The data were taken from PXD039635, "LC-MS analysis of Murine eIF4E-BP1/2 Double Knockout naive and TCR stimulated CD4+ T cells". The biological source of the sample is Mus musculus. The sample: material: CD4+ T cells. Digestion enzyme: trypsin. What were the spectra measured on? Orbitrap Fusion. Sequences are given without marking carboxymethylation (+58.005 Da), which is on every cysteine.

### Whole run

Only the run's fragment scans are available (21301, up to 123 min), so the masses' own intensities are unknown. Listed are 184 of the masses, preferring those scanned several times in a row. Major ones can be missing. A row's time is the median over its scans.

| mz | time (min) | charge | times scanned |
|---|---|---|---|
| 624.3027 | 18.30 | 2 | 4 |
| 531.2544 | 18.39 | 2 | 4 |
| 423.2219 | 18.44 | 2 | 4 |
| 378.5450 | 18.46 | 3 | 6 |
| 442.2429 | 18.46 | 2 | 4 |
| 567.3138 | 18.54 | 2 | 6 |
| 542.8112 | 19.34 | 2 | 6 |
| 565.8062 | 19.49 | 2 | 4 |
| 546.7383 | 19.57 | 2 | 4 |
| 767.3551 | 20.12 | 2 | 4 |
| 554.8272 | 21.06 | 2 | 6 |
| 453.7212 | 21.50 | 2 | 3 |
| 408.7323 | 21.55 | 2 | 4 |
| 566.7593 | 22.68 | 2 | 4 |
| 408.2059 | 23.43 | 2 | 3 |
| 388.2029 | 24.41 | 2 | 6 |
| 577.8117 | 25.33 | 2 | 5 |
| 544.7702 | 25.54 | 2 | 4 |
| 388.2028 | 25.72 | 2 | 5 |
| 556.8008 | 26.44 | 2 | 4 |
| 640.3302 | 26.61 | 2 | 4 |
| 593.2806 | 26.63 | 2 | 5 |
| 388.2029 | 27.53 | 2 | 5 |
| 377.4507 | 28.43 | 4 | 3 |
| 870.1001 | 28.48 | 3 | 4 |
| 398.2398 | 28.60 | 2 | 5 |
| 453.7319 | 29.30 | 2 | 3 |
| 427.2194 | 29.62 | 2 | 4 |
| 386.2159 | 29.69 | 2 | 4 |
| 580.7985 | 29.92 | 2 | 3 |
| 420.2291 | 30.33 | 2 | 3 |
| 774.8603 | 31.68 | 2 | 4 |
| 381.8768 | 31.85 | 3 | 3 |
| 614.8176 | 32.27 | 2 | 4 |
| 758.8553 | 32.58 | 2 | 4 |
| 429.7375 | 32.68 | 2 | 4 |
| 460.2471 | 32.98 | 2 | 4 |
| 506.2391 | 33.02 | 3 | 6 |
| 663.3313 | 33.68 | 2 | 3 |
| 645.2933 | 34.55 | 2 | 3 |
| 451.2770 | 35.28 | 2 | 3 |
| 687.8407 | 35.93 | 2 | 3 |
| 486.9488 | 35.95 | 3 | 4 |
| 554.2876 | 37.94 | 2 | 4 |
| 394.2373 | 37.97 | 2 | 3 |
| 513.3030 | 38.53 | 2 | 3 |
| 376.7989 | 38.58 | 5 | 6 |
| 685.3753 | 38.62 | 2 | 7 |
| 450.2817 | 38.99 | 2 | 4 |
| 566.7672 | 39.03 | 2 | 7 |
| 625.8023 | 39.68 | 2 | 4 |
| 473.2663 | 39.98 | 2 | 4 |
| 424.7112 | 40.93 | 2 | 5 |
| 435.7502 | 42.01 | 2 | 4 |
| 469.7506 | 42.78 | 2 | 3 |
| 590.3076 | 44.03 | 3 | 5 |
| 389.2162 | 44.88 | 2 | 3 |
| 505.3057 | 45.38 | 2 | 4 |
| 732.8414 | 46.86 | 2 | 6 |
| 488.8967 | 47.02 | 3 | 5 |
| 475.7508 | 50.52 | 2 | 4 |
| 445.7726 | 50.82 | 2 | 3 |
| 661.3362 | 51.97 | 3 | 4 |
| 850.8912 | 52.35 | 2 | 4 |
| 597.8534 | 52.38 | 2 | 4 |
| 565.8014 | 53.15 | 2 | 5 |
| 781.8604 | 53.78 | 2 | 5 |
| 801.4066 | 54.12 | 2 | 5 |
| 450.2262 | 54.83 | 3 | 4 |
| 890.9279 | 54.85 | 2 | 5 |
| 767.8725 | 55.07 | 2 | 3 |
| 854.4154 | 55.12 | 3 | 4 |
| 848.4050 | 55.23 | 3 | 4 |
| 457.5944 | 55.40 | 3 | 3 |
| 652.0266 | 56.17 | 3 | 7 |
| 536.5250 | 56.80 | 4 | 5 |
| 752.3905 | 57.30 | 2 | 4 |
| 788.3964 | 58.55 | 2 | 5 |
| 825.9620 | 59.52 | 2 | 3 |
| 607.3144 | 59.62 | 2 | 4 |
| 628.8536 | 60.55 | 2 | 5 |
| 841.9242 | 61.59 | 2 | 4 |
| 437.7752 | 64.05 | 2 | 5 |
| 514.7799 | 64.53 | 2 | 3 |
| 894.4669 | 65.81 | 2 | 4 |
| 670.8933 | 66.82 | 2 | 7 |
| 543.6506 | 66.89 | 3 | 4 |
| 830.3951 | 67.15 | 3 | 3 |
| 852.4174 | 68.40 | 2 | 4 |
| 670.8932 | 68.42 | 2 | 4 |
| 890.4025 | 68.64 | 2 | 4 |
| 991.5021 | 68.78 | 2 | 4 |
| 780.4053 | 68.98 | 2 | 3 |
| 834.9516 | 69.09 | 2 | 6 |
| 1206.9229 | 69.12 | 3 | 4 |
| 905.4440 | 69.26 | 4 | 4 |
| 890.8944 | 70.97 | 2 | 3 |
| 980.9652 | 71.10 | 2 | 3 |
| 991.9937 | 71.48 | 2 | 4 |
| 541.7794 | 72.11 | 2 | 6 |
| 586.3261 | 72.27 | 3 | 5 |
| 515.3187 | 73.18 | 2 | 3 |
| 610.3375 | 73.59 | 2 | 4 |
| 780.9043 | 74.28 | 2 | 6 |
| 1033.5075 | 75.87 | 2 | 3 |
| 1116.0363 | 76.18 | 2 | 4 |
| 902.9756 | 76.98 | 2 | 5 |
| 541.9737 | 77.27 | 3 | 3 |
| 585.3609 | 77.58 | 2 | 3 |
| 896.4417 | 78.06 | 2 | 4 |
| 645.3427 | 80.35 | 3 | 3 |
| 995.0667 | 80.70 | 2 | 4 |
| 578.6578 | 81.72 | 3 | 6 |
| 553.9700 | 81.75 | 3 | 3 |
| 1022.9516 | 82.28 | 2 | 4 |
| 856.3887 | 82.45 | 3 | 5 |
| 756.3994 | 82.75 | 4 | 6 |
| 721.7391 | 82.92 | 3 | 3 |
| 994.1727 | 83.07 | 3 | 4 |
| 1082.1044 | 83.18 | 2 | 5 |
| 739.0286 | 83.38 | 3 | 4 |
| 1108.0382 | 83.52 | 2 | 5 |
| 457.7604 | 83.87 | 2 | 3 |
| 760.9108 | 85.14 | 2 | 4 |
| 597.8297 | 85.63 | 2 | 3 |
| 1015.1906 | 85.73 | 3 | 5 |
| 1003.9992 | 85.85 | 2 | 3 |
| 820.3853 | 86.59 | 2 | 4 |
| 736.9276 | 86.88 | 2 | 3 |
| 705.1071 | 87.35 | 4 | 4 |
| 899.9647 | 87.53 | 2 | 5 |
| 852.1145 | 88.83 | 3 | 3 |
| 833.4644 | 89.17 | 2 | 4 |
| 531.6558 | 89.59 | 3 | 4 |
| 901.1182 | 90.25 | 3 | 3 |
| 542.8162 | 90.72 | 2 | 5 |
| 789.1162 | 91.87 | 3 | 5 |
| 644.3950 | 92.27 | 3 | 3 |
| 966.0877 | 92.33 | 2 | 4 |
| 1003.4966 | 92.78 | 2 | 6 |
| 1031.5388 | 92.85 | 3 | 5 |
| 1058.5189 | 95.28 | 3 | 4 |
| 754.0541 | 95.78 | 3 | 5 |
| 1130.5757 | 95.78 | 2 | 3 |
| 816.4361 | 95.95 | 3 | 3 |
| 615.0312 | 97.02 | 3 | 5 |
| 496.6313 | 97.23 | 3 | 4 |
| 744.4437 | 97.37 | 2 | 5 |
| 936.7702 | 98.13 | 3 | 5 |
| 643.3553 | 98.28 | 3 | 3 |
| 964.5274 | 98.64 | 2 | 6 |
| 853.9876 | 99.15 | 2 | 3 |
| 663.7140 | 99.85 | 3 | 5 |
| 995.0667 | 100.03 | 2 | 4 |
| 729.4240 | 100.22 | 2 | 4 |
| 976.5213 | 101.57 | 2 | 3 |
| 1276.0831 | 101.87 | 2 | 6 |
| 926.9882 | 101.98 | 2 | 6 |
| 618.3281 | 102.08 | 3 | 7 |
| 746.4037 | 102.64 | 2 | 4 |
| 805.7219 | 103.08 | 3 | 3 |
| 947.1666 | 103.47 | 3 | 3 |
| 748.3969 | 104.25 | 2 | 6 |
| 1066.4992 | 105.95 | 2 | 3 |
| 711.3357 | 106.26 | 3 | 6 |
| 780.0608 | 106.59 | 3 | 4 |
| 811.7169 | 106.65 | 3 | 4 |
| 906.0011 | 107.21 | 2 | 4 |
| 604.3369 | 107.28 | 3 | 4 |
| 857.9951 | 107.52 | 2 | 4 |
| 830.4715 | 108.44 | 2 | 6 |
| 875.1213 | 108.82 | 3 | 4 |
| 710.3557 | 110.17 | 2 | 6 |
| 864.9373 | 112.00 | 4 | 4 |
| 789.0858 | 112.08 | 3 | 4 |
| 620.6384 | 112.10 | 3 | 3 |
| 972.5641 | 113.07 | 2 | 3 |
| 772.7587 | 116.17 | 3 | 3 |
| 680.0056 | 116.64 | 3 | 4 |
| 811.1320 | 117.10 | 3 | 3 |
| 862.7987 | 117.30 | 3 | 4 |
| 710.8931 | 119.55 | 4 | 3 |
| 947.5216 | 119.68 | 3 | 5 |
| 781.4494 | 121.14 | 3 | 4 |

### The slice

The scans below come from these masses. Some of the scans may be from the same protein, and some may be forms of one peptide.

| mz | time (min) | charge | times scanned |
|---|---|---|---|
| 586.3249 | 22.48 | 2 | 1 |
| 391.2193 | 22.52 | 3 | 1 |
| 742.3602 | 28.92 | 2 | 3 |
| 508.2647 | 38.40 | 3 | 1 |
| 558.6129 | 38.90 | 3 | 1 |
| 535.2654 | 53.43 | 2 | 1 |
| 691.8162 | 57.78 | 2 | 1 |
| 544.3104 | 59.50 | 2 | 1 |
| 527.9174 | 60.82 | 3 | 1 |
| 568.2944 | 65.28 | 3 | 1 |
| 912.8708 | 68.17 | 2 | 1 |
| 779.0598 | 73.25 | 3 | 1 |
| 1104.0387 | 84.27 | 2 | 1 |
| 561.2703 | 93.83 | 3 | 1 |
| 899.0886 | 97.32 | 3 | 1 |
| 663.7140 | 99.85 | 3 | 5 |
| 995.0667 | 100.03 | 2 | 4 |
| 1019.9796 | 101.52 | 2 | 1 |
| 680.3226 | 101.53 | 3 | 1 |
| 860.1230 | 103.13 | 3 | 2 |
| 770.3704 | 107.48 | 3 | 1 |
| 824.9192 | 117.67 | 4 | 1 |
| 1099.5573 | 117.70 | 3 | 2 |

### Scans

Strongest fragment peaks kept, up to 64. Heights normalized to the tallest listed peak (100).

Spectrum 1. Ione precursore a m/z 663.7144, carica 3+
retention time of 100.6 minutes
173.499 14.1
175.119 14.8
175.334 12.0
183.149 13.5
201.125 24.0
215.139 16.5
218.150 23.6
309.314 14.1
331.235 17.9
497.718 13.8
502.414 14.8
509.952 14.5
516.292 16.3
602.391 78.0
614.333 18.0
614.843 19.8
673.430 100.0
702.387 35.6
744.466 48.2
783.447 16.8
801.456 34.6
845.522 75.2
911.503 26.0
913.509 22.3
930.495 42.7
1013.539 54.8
Sequence: YPLLNTVETLTAAGTLIAK - very high, 99%
Source protein: Rho GTPase-activating protein 45 (Arhgap45, Q3TBD2)
Matched peaks: 201.125 [y2-NH3], 215.139 [int TL], 218.150 [y2], 331.235 [y3], 602.391 [y6], 673.430 [y7], 702.387 [b6], 744.466 [y8], 783.447 [b7-H2O], 801.456 [b7], 845.522 [y9], 930.495 [b8], 1013.539 [b9-H2O]

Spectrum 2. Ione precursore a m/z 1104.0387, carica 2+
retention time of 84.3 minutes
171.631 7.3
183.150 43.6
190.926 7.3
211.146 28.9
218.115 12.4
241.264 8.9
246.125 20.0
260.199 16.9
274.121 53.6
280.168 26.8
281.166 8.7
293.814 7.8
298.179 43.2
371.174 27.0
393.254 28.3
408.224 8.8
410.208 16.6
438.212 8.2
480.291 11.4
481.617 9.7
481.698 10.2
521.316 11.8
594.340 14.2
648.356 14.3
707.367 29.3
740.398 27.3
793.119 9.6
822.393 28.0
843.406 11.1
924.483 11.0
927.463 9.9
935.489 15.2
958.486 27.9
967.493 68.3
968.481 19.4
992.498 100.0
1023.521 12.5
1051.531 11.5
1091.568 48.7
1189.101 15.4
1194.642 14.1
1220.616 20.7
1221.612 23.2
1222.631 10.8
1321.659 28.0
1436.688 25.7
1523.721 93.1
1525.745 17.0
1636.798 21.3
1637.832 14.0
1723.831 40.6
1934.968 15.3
Sequence: SWPISISDTEVGLDTSSGDLK - very high, 99%
Source protein: Rho GTPase-activating protein 45 (Arhgap45, Q3TBD2)
Matched peaks: 183.150 [int PI-CO], 211.146 [int PI], 246.125 [a2], 260.199 [y2], 274.121 [b2], 280.168 [int PIS-H2O], 298.179 [int PIS], 371.174 [b3], 707.367 [y7], 822.393 [y8], 958.486 [y19-H2O 2+], 967.493 [y19 2+], 992.498 [y10], 1051.531 [y20-H2O 2+], 1091.568 [y11], 1220.616 [y12], 1221.612 [y12 isotope], 1321.659 [y13], 1436.688 [y14], 1523.721 [y15], 1636.798 [y16], 1723.831 [y17]

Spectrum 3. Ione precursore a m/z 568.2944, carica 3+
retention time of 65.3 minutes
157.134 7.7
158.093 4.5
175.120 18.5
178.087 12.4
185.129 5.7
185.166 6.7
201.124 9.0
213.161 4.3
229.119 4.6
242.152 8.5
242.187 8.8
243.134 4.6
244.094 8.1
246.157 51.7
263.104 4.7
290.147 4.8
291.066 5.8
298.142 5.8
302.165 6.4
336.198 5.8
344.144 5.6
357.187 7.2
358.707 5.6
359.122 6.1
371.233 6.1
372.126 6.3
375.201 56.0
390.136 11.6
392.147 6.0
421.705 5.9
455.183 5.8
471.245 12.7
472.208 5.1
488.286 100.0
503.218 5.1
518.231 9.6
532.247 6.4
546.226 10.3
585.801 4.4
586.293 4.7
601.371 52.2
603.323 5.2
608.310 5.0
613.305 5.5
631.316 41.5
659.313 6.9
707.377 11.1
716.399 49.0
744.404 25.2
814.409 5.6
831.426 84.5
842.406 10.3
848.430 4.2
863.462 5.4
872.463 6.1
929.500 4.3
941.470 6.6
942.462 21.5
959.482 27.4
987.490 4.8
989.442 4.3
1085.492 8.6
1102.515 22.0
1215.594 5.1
Sequence: LKECVLQDDLLEAR - very high, 99%
Source protein: Rho GTPase-activating protein 45 (Arhgap45, Q3TBD2)
Matched peaks: 158.093 [y1-NH3], 175.120 [y1], 185.166 [int VL-CO], 201.124 [int DL-CO], 213.161 [int VL], 229.119 [int DL], 242.152 [int LQ], 242.187 [b2], 243.134 [int LE], 244.094 [int QD], 246.157 [y2], 291.066 [int EC], 357.187 [y3-H2O], 358.707 [y6 2+], 359.122 [int QDD], 371.233 [b3], 372.126 [int ECV-H2O], 375.201 [y3], 390.136 [int ECV], 471.245 [y8-H2O 2+], 472.208 [int LQDD], 488.286 [y4], 503.218 [int ECVL], 518.231 [int KECV], 532.247 [b4], 601.371 [y5], 603.323 [a5], 608.310 [b10 2+], 613.305 [b5-H2O], 631.316 [b5], 716.399 [y6], 744.404 [b6], 814.409 [y7-NH3], 831.426 [y7], 872.463 [b7], 941.470 [y8-H2O], 942.462 [y8-NH3], 959.482 [y8], 987.490 [b8], 1085.492 [b9-NH3], 1102.515 [b9], 1215.594 [b10]

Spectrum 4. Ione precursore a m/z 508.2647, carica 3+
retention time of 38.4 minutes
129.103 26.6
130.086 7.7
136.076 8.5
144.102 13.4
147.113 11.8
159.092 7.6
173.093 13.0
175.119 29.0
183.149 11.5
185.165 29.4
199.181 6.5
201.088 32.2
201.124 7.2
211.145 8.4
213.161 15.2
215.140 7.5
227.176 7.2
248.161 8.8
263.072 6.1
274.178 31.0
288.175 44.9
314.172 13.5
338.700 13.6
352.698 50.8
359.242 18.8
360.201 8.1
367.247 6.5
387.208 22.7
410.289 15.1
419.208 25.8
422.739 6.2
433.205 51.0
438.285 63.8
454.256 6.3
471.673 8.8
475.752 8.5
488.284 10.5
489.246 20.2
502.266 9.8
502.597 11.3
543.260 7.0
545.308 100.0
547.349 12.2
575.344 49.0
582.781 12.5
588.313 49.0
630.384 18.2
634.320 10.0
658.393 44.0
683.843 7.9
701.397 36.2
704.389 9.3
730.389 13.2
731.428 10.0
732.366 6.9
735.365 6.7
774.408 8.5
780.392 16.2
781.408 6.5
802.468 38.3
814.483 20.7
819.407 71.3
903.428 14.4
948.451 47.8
Sequence: RPLAHECLGEALR - very high, 99%
Source protein: Rho GTPase-activating protein 45 (Arhgap45, Q3TBD2)
Matched peaks: 173.093 [int EA-CO], 175.119 [y1], 183.149 [int PL-CO], 201.088 [int EA], 211.145 [int PL], 288.175 [b5 2+], 314.172 [int EAL], 352.698 [b6 2+], 359.242 [y3], 367.247 [b3], 410.289 [a4], 433.205 [b7 2+], 438.285 [b4], 488.284 [y4], 502.266 [p-H2O 3+], 502.597 [p-H2O 3+ isotope], 543.260 [y9 2+], 545.308 [y5], 547.349 [a5], 575.344 [b5], 582.781 [b10 2+], 658.393 [y6], 683.843 [y12 2+], 704.389 [b6], 819.407 [y7], 948.451 [y8]

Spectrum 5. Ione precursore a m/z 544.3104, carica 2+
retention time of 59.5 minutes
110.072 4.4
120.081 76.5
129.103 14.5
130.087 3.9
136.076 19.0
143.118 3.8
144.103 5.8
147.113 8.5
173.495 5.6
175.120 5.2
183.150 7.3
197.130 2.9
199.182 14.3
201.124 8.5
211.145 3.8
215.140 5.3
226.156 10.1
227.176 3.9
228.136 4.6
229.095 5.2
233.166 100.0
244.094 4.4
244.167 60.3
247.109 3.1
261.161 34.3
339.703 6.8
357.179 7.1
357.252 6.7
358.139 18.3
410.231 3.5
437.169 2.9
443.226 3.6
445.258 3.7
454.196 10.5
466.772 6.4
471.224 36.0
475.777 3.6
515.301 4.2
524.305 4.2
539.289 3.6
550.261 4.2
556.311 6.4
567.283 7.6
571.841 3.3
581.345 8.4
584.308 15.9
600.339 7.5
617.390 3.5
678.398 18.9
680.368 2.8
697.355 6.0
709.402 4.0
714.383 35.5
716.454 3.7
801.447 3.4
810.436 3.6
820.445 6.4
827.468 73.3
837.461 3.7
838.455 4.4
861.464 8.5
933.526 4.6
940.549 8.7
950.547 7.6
Sequence: FLLNNEIPK - very high, 99%
Source protein: Caspase-8 (Casp8, O89110)
Matched peaks: 120.081 [F immonium], 129.103 [y1-H2O], 130.087 [y1-NH3], 147.113 [y1], 183.150 [int IP-CO], 199.182 [int LL-CO], 211.145 [int IP], 226.156 [y2-H2O], 227.176 [int LL], 228.136 [int LN], 229.095 [int NN], 233.166 [a2], 244.094 [int NE], 244.167 [y2], 261.161 [b2], 357.179 [int NEI], 357.252 [y3], 358.139 [int NNE], 471.224 [int LNNE], 600.339 [y5], 697.355 [y6-NH3], 714.383 [y6], 810.436 [y7-NH3], 827.468 [y7], 940.549 [y8]

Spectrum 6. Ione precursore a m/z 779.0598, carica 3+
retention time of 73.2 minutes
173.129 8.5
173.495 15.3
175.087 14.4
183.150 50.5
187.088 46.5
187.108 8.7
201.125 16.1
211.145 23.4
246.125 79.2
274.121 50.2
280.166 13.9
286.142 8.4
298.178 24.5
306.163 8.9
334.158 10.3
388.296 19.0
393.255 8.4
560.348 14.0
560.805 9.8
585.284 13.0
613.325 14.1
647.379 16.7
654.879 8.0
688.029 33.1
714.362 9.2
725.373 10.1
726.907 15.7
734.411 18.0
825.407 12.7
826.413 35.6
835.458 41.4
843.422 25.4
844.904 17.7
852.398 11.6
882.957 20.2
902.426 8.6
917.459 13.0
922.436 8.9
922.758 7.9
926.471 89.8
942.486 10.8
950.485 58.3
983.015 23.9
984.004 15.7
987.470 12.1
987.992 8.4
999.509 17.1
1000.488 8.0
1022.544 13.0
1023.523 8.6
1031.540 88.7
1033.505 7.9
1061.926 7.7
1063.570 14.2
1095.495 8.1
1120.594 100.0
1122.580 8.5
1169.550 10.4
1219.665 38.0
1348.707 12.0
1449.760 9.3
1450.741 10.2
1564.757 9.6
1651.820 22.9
Compared with scan 2, the neutral mass is about 128.09 Da heavier. Recurring here: that scan's b2. Shifted by that mass: scan 2's y2 to 388.296 (y3 here), y7 to 835.458 (y8 here), y8 to 950.485 (y9 here), y10 to 1120.594 (y11 here), y11 to 1219.665 (y12 here).
Sequence: SWPISISDTEVGLDTSSGDLKK - very high, 99%
Source protein: Rho GTPase-activating protein 45 (Arhgap45, Q3TBD2)
Matched peaks: 173.129 [int IS-CO], 183.150 [int PI-CO], 201.125 [int IS], 211.145 [int PI], 246.125 [a2], 274.121 [b2], 280.166 [int PIS-H2O], 286.142 [int EVG], 298.178 [int PIS], 388.296 [y3], 560.348 [y5], 560.805 [y11 2+], 613.325 [int PISISD], 647.379 [y6], 688.029 [y20 3+], 734.411 [y7], 826.413 [y16 2+], 835.458 [y8], 882.957 [y17 2+], 917.459 [y18-H2O 2+], 926.471 [y18 2+], 950.485 [y9], 983.015 [y19 2+], 1022.544 [y20-H2O 2+], 1031.540 [y20 2+], 1063.570 [y10], 1120.594 [y11], 1219.665 [y12], 1348.707 [y13], 1449.760 [y14], 1651.820 [y16]

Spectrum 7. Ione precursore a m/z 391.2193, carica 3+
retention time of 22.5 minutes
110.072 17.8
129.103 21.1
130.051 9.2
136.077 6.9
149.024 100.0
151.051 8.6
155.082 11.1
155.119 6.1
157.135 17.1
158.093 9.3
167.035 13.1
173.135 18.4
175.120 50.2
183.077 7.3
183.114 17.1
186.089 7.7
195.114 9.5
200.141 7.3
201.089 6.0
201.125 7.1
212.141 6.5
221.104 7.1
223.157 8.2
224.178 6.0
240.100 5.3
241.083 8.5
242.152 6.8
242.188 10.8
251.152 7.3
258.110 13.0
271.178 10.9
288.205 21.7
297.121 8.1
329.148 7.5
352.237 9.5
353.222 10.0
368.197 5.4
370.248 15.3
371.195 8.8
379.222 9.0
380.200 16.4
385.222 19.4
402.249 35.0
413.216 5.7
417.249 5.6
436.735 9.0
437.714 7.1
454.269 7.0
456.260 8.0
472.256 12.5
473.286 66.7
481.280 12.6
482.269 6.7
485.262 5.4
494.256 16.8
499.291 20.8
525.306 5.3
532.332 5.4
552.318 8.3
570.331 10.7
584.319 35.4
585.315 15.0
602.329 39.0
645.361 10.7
Sequence: KLQEAEANLR - very high, 99%
Source protein: Rho GTPase-activating protein 45 (Arhgap45, Q3TBD2)
Matched peaks: 158.093 [y1-NH3], 175.120 [y1], 183.077 [int EA-H2O], 186.089 [int AN], 201.089 [int EA], 224.178 [b2-H2O], 240.100 [int QE-H2O], 242.152 [int LQ], 242.188 [b2], 258.110 [int QE], 271.178 [y2-NH3], 288.205 [y2], 329.148 [int QEA], 352.237 [b3-H2O], 353.222 [b3-NH3], 370.248 [b3], 371.195 [int LQE], 385.222 [p-H2O 3+], 402.249 [y3], 456.260 [y4-NH3], 473.286 [y4], 481.280 [b4-H2O], 482.269 [b4-NH3], 499.291 [b4], 552.318 [b5-H2O], 570.331 [b5], 584.319 [y5-H2O], 602.329 [y5]

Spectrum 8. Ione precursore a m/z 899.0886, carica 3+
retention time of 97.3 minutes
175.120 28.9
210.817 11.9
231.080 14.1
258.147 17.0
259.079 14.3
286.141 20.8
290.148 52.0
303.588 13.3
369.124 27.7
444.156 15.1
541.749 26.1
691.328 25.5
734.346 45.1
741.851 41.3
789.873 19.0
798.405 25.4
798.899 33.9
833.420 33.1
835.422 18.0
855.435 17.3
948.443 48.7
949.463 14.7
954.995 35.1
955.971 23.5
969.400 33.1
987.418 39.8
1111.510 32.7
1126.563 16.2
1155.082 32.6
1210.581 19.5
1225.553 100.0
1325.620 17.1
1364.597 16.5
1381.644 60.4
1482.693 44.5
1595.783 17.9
Sequence: CPQGDDILSILTGVNYDVSNKDDR - very high, 99%
Source protein: Caspase-8 (Casp8, O89110)
Matched peaks: 175.120 [y1], 231.080 [a2], 258.147 [int TGV], 259.079 [b2], 290.148 [y2], 369.124 [b3-H2O], 444.156 [b4], 691.328 [y12 2+], 734.346 [y6], 741.851 [y13 2+], 789.873 [y14-NH3 2+], 833.420 [y7], 948.443 [y8], 954.995 [y17 2+], 969.400 [b9-H2O], 987.418 [b9], 1111.510 [y9], 1126.563 [y20 2+], 1155.082 [y21 2+], 1210.581 [y22-NH3 2+], 1225.553 [y10], 1381.644 [y12], 1482.693 [y13], 1595.783 [y14]

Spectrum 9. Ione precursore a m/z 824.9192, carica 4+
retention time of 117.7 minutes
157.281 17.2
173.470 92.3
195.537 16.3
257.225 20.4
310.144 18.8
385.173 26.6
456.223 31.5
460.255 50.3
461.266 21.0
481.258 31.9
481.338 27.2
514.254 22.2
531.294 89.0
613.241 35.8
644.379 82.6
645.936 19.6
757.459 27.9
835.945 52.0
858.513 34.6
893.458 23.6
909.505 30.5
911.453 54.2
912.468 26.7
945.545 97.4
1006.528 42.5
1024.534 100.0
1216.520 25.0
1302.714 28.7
Sequence: SPLSAASPAELPTEGAFPDGVEDISTLLADVAR - high, 90%
Source protein: Rho GTPase-activating protein 45 (Arhgap45, Q3TBD2)
Matched peaks: 385.173 [int SPAE], 460.255 [y4], 531.294 [y5], 644.379 [y6], 757.459 [y7], 835.945 [y16 2+], 858.513 [y8], 893.458 [b10-H2O], 911.453 [b10], 945.545 [y9], 1006.528 [b11-H2O], 1024.534 [b11], 1302.714 [y12]

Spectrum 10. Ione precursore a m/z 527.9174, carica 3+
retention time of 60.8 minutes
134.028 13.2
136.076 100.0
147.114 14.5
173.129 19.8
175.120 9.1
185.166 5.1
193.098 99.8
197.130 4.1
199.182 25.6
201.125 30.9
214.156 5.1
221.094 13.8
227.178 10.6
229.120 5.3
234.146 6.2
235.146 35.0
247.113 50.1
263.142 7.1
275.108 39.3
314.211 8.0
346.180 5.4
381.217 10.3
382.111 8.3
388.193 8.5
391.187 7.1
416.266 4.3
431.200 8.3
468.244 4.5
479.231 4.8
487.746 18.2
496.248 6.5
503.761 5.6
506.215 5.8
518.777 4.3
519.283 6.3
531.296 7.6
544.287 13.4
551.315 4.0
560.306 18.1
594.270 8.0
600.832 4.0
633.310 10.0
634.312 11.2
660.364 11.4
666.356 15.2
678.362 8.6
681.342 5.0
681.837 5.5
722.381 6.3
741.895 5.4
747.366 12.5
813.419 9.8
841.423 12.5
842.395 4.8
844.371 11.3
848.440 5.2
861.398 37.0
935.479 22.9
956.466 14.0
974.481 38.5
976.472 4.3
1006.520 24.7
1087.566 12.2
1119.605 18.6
Sequence: GYCLIINNHDFSK - very high, 99%
Source protein: Caspase-8 (Casp8, O89110)
Matched peaks: 136.076 [Y immonium], 147.114 [y1], 193.098 [a2], 199.182 [int LI-CO], 221.094 [b2], 227.178 [int LI], 234.146 [y2], 247.113 [int CL-CO], 275.108 [int CL], 381.217 [y3], 382.111 [b3], 388.193 [int CLI], 431.200 [y7 2+], 479.231 [y8-NH3 2+], 487.746 [y8 2+], 496.248 [y4], 544.287 [y9 2+], 600.832 [y10 2+], 633.310 [y5], 681.342 [y11 2+], 844.371 [y7-NH3], 861.398 [y7], 956.466 [y8-H2O], 974.481 [y8], 1087.566 [y9]

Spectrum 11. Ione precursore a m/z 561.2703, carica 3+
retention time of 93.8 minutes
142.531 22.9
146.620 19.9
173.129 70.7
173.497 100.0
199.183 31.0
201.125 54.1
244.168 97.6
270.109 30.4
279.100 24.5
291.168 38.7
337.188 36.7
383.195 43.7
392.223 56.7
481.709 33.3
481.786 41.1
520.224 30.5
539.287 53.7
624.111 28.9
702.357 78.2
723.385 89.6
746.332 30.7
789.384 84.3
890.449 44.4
Sequence: EASIYDLTSYFTGSK - high, 90%
Source protein: Caspase-8 (Casp8, O89110)
Matched peaks: 270.109 [b3-H2O], 291.168 [y3], 383.195 [b4-H2O], 539.287 [y5], 702.357 [y6], 789.384 [y7]

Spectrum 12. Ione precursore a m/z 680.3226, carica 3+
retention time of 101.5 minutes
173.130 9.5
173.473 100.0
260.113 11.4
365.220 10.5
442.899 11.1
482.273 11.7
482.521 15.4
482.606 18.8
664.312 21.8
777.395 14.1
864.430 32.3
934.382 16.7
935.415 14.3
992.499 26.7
Sequence: DPVN(deam)GTWYIQSLCQSLR - high, 90%
Source protein: Caspase-8 (Casp8, O89110)
Matched peaks: 664.312 [y5], 777.395 [y6], 864.430 [y7], 992.499 [y8]

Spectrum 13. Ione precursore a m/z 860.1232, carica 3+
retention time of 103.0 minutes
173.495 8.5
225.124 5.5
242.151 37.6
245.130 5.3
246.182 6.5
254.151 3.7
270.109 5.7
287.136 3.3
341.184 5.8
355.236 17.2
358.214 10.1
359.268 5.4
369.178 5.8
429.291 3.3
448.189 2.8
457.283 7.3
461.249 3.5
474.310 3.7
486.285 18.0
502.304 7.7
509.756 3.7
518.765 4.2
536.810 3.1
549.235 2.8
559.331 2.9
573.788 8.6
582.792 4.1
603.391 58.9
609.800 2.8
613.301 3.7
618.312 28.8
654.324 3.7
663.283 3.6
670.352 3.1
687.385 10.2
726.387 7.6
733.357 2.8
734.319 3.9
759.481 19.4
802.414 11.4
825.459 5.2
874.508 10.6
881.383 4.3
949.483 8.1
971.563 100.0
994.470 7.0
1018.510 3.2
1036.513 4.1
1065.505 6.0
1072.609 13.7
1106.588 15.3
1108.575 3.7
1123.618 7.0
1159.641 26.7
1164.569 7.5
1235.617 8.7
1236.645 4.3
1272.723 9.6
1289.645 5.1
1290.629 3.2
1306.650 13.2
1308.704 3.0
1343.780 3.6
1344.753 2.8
Sequence: LQLFGQDFSQAALSTPDGVPFIVK - very high, 99%
Source protein: Rho GTPase-activating protein 45 (Arhgap45, Q3TBD2)
Matched peaks: 225.124 [b2-NH3], 242.151 [b2], 245.130 [int PF], 246.182 [y2], 254.151 [int GVP], 270.109 [int PDG], 287.136 [int SQA], 355.236 [b3], 358.214 [int PFI], 359.268 [y3], 369.178 [int PDGV], 448.189 [int FGQD], 457.283 [int VPFI], 474.310 [a4], 486.285 [y9 2+], 502.304 [b4], 536.810 [y10 2+], 559.331 [b5], 603.391 [y5], 613.301 [int PDGVPF], 670.352 [b6-NH3], 687.385 [b6], 759.481 [y7], 802.414 [b7], 874.508 [y8], 949.483 [b8], 971.563 [y9], 1018.510 [b9-H2O], 1036.513 [b9], 1072.609 [y10], 1159.641 [y11], 1164.569 [b10], 1235.617 [b11], 1272.723 [y12], 1306.650 [b12]

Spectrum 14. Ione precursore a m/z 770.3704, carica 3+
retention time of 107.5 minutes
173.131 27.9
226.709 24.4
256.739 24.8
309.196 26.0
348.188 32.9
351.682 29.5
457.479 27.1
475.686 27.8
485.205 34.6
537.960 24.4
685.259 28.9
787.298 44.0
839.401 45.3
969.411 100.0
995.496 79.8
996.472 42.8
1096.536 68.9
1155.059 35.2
Compared with scan 8, this peptide measures about 386.15 Da lighter. Shifted by that mass: that scan's y6 to 348.188 (y3 here), y10 to 839.401 (y7 here), y12 to 995.496 (y9 here), y13 to 1096.536 (y10 here).
Sequence: CPQGDDILSILTGVNYDVSNK - high, 90%
Source protein: Caspase-8 (Casp8, O89110)
Matched peaks: 348.188 [y3], 787.298 [b7], 839.401 [y7], 969.411 [b9-H2O], 995.496 [y9], 1096.536 [y10], 1155.059 [p 2+]

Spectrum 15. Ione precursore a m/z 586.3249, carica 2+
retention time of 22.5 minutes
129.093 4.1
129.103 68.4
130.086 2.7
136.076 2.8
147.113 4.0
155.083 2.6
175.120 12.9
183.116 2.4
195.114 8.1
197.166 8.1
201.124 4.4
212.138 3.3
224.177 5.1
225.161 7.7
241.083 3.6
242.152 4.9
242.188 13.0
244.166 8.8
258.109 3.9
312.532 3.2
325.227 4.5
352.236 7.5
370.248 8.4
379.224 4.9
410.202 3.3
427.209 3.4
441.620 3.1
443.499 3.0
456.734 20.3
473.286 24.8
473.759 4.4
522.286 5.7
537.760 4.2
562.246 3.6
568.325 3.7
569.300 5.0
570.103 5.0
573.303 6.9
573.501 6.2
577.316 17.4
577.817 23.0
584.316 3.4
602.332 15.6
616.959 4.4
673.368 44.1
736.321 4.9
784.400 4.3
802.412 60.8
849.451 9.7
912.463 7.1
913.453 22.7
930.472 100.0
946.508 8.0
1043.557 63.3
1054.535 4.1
The same neutral mass as scan 7, at another charge and at about the same time. Shared peaks include that scan's b2, b3, y1, y4 and y5.
Sequence: KLQEAEANLR - very high, 99%
Source protein: Rho GTPase-activating protein 45 (Arhgap45, Q3TBD2)
Matched peaks: 175.120 [y1], 224.177 [b2-H2O], 225.161 [b2-NH3], 242.152 [int LQ], 242.188 [b2], 258.109 [int QE], 352.236 [b3-H2O], 370.248 [b3], 456.734 [y8-H2O 2+], 473.286 [y4], 522.286 [y9 2+], 577.817 [p-NH3 2+], 584.316 [y5-H2O], 602.332 [y5], 673.368 [y6], 784.400 [y7-H2O], 802.412 [y7], 912.463 [y8-H2O], 913.453 [y8-NH3], 930.472 [y8], 1043.557 [y9]

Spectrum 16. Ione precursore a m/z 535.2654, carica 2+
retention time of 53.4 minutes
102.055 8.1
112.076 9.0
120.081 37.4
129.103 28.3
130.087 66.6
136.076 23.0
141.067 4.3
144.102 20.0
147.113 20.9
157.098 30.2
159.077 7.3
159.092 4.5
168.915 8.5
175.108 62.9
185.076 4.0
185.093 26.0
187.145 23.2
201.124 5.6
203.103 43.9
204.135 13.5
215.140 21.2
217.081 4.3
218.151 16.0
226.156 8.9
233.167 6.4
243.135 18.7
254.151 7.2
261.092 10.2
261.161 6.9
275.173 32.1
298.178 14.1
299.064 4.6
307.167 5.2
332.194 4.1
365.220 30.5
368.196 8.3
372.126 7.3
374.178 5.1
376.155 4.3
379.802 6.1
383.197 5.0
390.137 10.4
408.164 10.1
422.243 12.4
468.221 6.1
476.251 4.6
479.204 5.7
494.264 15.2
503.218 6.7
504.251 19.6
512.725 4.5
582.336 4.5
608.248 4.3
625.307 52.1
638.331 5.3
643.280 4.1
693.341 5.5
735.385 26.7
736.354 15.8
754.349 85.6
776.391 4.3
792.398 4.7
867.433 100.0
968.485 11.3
Sequence: TTLEMEFAK - very high, 99%
Source protein: Rho GTPase-activating protein 45 (Arhgap45, Q3TBD2)
Matched peaks: 102.055 [E immonium], 120.081 [F immonium], 129.103 [y1-H2O], 130.087 [y1-NH3], 147.113 [y1], 175.108 [a2], 185.093 [b2-H2O], 187.145 [int TL-CO], 201.124 [y2-NH3], 203.103 [b2], 215.140 [int TL], 218.151 [y2], 243.135 [int LE], 261.092 [int EM], 298.178 [b3-H2O], 365.220 [y3], 372.126 [int EME-H2O], 374.178 [int LEM], 390.137 [int EME], 408.164 [int MEF], 476.251 [y4-H2O], 494.264 [y4], 503.218 [int LEME], 625.307 [y5], 754.349 [y6], 867.433 [y7], 968.485 [y8]

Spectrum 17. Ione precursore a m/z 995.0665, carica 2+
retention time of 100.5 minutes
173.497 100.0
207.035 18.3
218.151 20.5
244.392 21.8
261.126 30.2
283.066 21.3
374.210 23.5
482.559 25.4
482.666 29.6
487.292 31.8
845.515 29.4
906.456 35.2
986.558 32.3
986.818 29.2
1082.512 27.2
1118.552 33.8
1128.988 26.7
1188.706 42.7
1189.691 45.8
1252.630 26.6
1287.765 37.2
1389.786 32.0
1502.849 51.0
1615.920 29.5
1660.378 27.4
Sequence: YPLLNTVETLTAAGTLIAK - high, 90%
Source protein: Rho GTPase-activating protein 45 (Arhgap45, Q3TBD2)
Matched peaks: 218.151 [y2], 261.126 [b2], 374.210 [b3], 487.292 [b4], 845.515 [y9], 986.558 [p-NH3 2+], 1188.706 [y12], 1287.765 [y13], 1502.849 [y15], 1615.920 [y16]

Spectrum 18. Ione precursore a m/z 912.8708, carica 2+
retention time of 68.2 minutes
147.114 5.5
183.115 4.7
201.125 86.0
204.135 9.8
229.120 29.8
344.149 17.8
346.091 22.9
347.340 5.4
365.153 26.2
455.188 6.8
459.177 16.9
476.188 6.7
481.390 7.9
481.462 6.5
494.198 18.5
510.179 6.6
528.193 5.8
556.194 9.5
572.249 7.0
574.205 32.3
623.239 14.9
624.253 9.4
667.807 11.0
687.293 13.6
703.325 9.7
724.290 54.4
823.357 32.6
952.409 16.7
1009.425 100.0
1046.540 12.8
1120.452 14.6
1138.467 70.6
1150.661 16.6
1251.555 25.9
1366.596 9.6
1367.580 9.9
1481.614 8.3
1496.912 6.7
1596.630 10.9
Sequence: DIDDDLEGEVTEECGK - very high, 99%
Source protein: Poly(U)-binding-splicing factor PUF60 (Puf60, Q3UEB3)
Matched peaks: 147.114 [y1], 201.125 [a2], 204.135 [y2], 229.120 [b2], 344.149 [b3], 346.091 [int DDD], 365.153 [y3], 459.177 [b4], 476.188 [y4-H2O], 494.198 [y4], 556.194 [b5-H2O], 574.205 [b5], 623.239 [y5], 687.293 [b6], 724.290 [y6], 823.357 [y7], 952.409 [y8], 1009.425 [y9], 1120.452 [y10-H2O], 1138.467 [y10], 1251.555 [y11], 1366.596 [y12], 1481.614 [y13], 1596.630 [y14]

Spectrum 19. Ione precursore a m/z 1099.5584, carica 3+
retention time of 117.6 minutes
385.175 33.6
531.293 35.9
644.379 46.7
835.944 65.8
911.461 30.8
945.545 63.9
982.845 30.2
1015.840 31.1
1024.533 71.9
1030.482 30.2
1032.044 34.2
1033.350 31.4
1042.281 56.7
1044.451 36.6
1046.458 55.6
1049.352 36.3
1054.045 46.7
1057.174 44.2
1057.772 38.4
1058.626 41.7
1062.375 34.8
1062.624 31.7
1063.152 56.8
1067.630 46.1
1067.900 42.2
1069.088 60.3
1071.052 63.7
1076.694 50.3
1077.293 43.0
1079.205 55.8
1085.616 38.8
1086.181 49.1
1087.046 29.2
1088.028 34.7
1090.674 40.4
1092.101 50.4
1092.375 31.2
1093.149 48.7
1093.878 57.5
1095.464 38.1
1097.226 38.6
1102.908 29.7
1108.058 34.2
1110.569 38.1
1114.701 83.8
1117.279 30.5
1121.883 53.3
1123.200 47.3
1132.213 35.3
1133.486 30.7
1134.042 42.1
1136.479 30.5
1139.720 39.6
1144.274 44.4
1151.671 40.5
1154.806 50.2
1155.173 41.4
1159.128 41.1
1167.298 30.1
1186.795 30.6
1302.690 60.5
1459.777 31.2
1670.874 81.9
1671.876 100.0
The same neutral mass as scan 9, at another charge and at about the same time. The peaks in common include scan 9's b10, b11, y5, y6, y9, y12 and y16 2+.
Sequence: SPLSAASPAELPTEGAFPDGVEDISTLLADVAR - high, 90%
Source protein: Rho GTPase-activating protein 45 (Arhgap45, Q3TBD2)
Matched peaks: 531.293 [y5], 644.379 [y6], 835.944 [y16 2+], 911.461 [b10], 945.545 [y9], 1024.533 [b11], 1058.626 [y10], 1093.878 [p-NH3 3+], 1302.690 [y12], 1670.874 [y16], 1671.876 [y16 isotope]

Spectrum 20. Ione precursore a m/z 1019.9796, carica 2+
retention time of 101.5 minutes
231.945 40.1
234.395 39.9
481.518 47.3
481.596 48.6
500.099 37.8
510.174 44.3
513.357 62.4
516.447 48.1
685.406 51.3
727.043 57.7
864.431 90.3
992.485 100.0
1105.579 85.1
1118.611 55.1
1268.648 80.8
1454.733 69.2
Sequence: DPVN(deam)GTWYIQSLCQSLR - high, 90%
Source protein: Caspase-8 (Casp8, O89110)
Matched peaks: 864.431 [y7], 992.485 [y8], 1105.579 [y9], 1268.648 [y10], 1454.733 [y11]

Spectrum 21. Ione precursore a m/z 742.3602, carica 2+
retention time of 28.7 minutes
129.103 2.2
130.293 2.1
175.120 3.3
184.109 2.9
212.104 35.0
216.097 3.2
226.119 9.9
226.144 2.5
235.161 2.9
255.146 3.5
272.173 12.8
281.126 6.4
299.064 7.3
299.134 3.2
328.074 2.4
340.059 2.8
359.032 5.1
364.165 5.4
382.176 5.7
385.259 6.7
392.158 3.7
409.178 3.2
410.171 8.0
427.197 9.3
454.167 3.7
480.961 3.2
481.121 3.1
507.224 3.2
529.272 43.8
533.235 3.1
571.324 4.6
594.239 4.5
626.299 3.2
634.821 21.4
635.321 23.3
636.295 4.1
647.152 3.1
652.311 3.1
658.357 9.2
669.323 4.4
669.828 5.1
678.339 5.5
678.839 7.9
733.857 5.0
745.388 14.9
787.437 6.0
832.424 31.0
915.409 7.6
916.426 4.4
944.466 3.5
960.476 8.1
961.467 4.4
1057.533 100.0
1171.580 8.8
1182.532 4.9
Sequence: AGSPNPQSSSGELPR - very high, 99%
Source protein: Rho GTPase-activating protein 45 (Arhgap45, Q3TBD2)
Matched peaks: 175.120 [y1], 184.109 [int PN-CO], 212.104 [int PN], 216.097 [b3], 226.119 [int PQ], 255.146 [y2-NH3], 272.173 [y2], 385.259 [y3], 410.171 [b5-NH3], 427.197 [b5], 507.224 [b6-NH3], 529.272 [y10 2+], 571.324 [y5], 626.299 [y12-NH3 2+], 634.821 [y12 2+], 635.321 [y12 2+ isotope], 652.311 [b7], 658.357 [y6], 669.323 [y13-H2O 2+], 669.828 [y13-NH3 2+], 678.339 [y13 2+], 678.839 [y13 2+ isotope], 733.857 [p-NH3 2+], 745.388 [y7], 832.424 [y8], 960.476 [y9], 1057.533 [y10], 1171.580 [y11]

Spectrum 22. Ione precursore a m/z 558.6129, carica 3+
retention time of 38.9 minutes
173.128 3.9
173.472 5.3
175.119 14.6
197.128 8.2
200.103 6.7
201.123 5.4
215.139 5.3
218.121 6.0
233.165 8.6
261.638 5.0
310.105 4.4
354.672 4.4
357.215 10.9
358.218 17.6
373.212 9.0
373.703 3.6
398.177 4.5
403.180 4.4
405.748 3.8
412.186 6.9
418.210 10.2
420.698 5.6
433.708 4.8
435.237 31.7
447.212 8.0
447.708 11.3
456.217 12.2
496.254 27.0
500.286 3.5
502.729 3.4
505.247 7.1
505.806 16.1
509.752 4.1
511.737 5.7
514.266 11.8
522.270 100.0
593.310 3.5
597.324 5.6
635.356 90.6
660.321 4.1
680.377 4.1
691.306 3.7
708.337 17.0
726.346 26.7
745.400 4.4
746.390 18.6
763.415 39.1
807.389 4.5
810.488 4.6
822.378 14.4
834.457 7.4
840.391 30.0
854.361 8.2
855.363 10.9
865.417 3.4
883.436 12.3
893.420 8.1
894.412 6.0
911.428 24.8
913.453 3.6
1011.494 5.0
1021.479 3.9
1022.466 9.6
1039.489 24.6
Sequence: ELRDPDNAQISPYR - very high, 99%
Source protein: Caspase-8 (Casp8, O89110)
Matched peaks: 173.128 [int IS-CO], 175.119 [y1], 200.103 [int AQ], 201.123 [int IS], 215.139 [a2], 218.121 [y3 2+], 261.638 [y4 2+], 354.672 [b6-H2O 2+], 412.186 [b7-NH3 2+], 418.210 [y3-NH3], 420.698 [b7 2+], 435.237 [y3], 447.212 [b8-H2O 2+], 447.708 [b8-NH3 2+], 456.217 [b8 2+], 496.254 [b4-H2O], 505.247 [y4-NH3], 511.737 [b9-NH3 2+], 514.266 [b4], 522.270 [y4], 593.310 [b5-H2O], 635.356 [y5], 660.321 [b12-NH3 2+], 708.337 [b6-H2O], 726.346 [b6], 745.400 [y6-H2O], 746.390 [y6-NH3], 763.415 [y6], 822.378 [b7-H2O], 834.457 [y7], 840.391 [b7], 883.436 [a8], 893.420 [b8-H2O], 911.428 [b8], 1011.494 [a9], 1021.479 [b9-H2O], 1022.466 [b9-NH3], 1039.489 [b9]

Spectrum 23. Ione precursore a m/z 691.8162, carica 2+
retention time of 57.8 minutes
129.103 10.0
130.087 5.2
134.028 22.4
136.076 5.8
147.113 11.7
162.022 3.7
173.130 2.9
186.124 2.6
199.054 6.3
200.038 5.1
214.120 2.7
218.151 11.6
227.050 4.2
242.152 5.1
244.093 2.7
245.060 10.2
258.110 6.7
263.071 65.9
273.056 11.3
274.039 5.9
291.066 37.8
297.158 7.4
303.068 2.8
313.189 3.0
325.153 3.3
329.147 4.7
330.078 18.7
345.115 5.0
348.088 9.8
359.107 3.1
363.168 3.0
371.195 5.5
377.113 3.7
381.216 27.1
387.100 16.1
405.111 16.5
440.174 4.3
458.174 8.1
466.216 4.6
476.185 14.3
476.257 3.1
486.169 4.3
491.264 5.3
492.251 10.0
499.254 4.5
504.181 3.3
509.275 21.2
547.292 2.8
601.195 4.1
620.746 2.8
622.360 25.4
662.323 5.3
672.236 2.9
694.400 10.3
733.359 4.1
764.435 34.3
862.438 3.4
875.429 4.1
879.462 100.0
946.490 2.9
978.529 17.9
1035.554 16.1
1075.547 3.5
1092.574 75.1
Sequence: CEGGVDAALQYAK - very high, 98%
Source protein: Rho GTPase-activating protein 45 (Arhgap45, Q3TBD2)
Matched peaks: 129.103 [y1-H2O], 130.087 [y1-NH3], 134.028 [a1], 136.076 [Y immonium], 147.113 [y1], 214.120 [int GGV], 218.151 [y2], 242.152 [int LQ], 244.093 [int EGG], 258.110 [int DAA], 263.071 [a2], 273.056 [b2-H2O], 291.066 [b2], 313.189 [int ALQ], 329.147 [int GGVD], 330.078 [b3-H2O], 348.088 [b3], 363.168 [int QYA], 371.195 [int DAAL], 377.113 [a4], 381.216 [y3], 387.100 [b4-H2O], 405.111 [b4], 476.185 [a5], 486.169 [b5-H2O], 491.264 [y4-H2O], 492.251 [y4-NH3], 504.181 [b5], 509.275 [y4], 601.195 [b6-H2O], 622.360 [y5], 672.236 [b7-H2O], 764.435 [y7], 862.438 [y8-NH3], 879.462 [y8], 978.529 [y9], 1035.554 [y10], 1075.547 [y11-NH3], 1092.574 [y11]

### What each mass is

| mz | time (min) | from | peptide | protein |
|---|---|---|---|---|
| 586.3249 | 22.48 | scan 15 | KLQEAEANLR | Arhgap45 |
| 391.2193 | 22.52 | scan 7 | KLQEAEANLR | Arhgap45 |
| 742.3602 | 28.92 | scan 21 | AGSPNPQSSSGELPR | Arhgap45 |
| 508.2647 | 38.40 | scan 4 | RPLAHECLGEALR | Arhgap45 |
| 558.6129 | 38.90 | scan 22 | ELRDPDNAQISPYR | Casp8 |
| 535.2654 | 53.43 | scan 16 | TTLEMEFAK | Arhgap45 |
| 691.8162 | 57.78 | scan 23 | CEGGVDAALQYAK | Arhgap45 |
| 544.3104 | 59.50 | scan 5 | FLLNNEIPK | Casp8 |
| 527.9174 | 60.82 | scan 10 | GYCLIINNHDFSK | Casp8 |
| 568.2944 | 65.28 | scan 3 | LKECVLQDDLLEAR | Arhgap45 |
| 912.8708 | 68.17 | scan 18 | DIDDDLEGEVTEECGK | Puf60 |
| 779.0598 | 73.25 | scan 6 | SWPISISDTEVGLDTSSGDLKK | Arhgap45 |
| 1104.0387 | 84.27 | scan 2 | SWPISISDTEVGLDTSSGDLK | Arhgap45 |
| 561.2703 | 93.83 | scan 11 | EASIYDLTSYFTGSK | Casp8 |
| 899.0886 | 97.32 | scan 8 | CPQGDDILSILTGVNYDVSNKDDR | Casp8 |
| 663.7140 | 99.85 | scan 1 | YPLLNTVETLTAAGTLIAK | Arhgap45 |
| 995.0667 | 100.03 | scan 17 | YPLLNTVETLTAAGTLIAK | Arhgap45 |
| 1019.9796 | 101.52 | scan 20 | DPVN(deam)GTWYIQSLCQSLR | Casp8 |
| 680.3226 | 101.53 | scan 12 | DPVN(deam)GTWYIQSLCQSLR | Casp8 |
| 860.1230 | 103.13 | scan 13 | LQLFGQDFSQAALSTPDGVPFIVK | Arhgap45 |
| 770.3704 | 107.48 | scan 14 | CPQGDDILSILTGVNYDVSNK | Casp8 |
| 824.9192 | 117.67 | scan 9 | SPLSAASPAELPTEGAFPDGVEDISTLLADVAR | Arhgap45 |
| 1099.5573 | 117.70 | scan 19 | SPLSAASPAELPTEGAFPDGVEDISTLLADVAR | Arhgap45 |

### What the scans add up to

- Scans 1, 2, 3, 4, 6, 7, 9, 13, 15, 16, 17, 19, 21 and 23: 11 peptides of Rho GTPase-activating protein 45 (Arhgap45, Q3TBD2). These scans cover residues 21-35, 92-124, 132-158, 167-185, 277-289, 306-314, 393-402, 618-639 and 753-776 of its 1116 residues.
- Scans 5, 8, 10, 11, 12, 14, 20 and 22: 7 peptides of Caspase-8 (Casp8, O89110). These scans cover residues 89-102, 122-130, 236-248, 332-346, 416-432 and 435-458 of its 480 residues.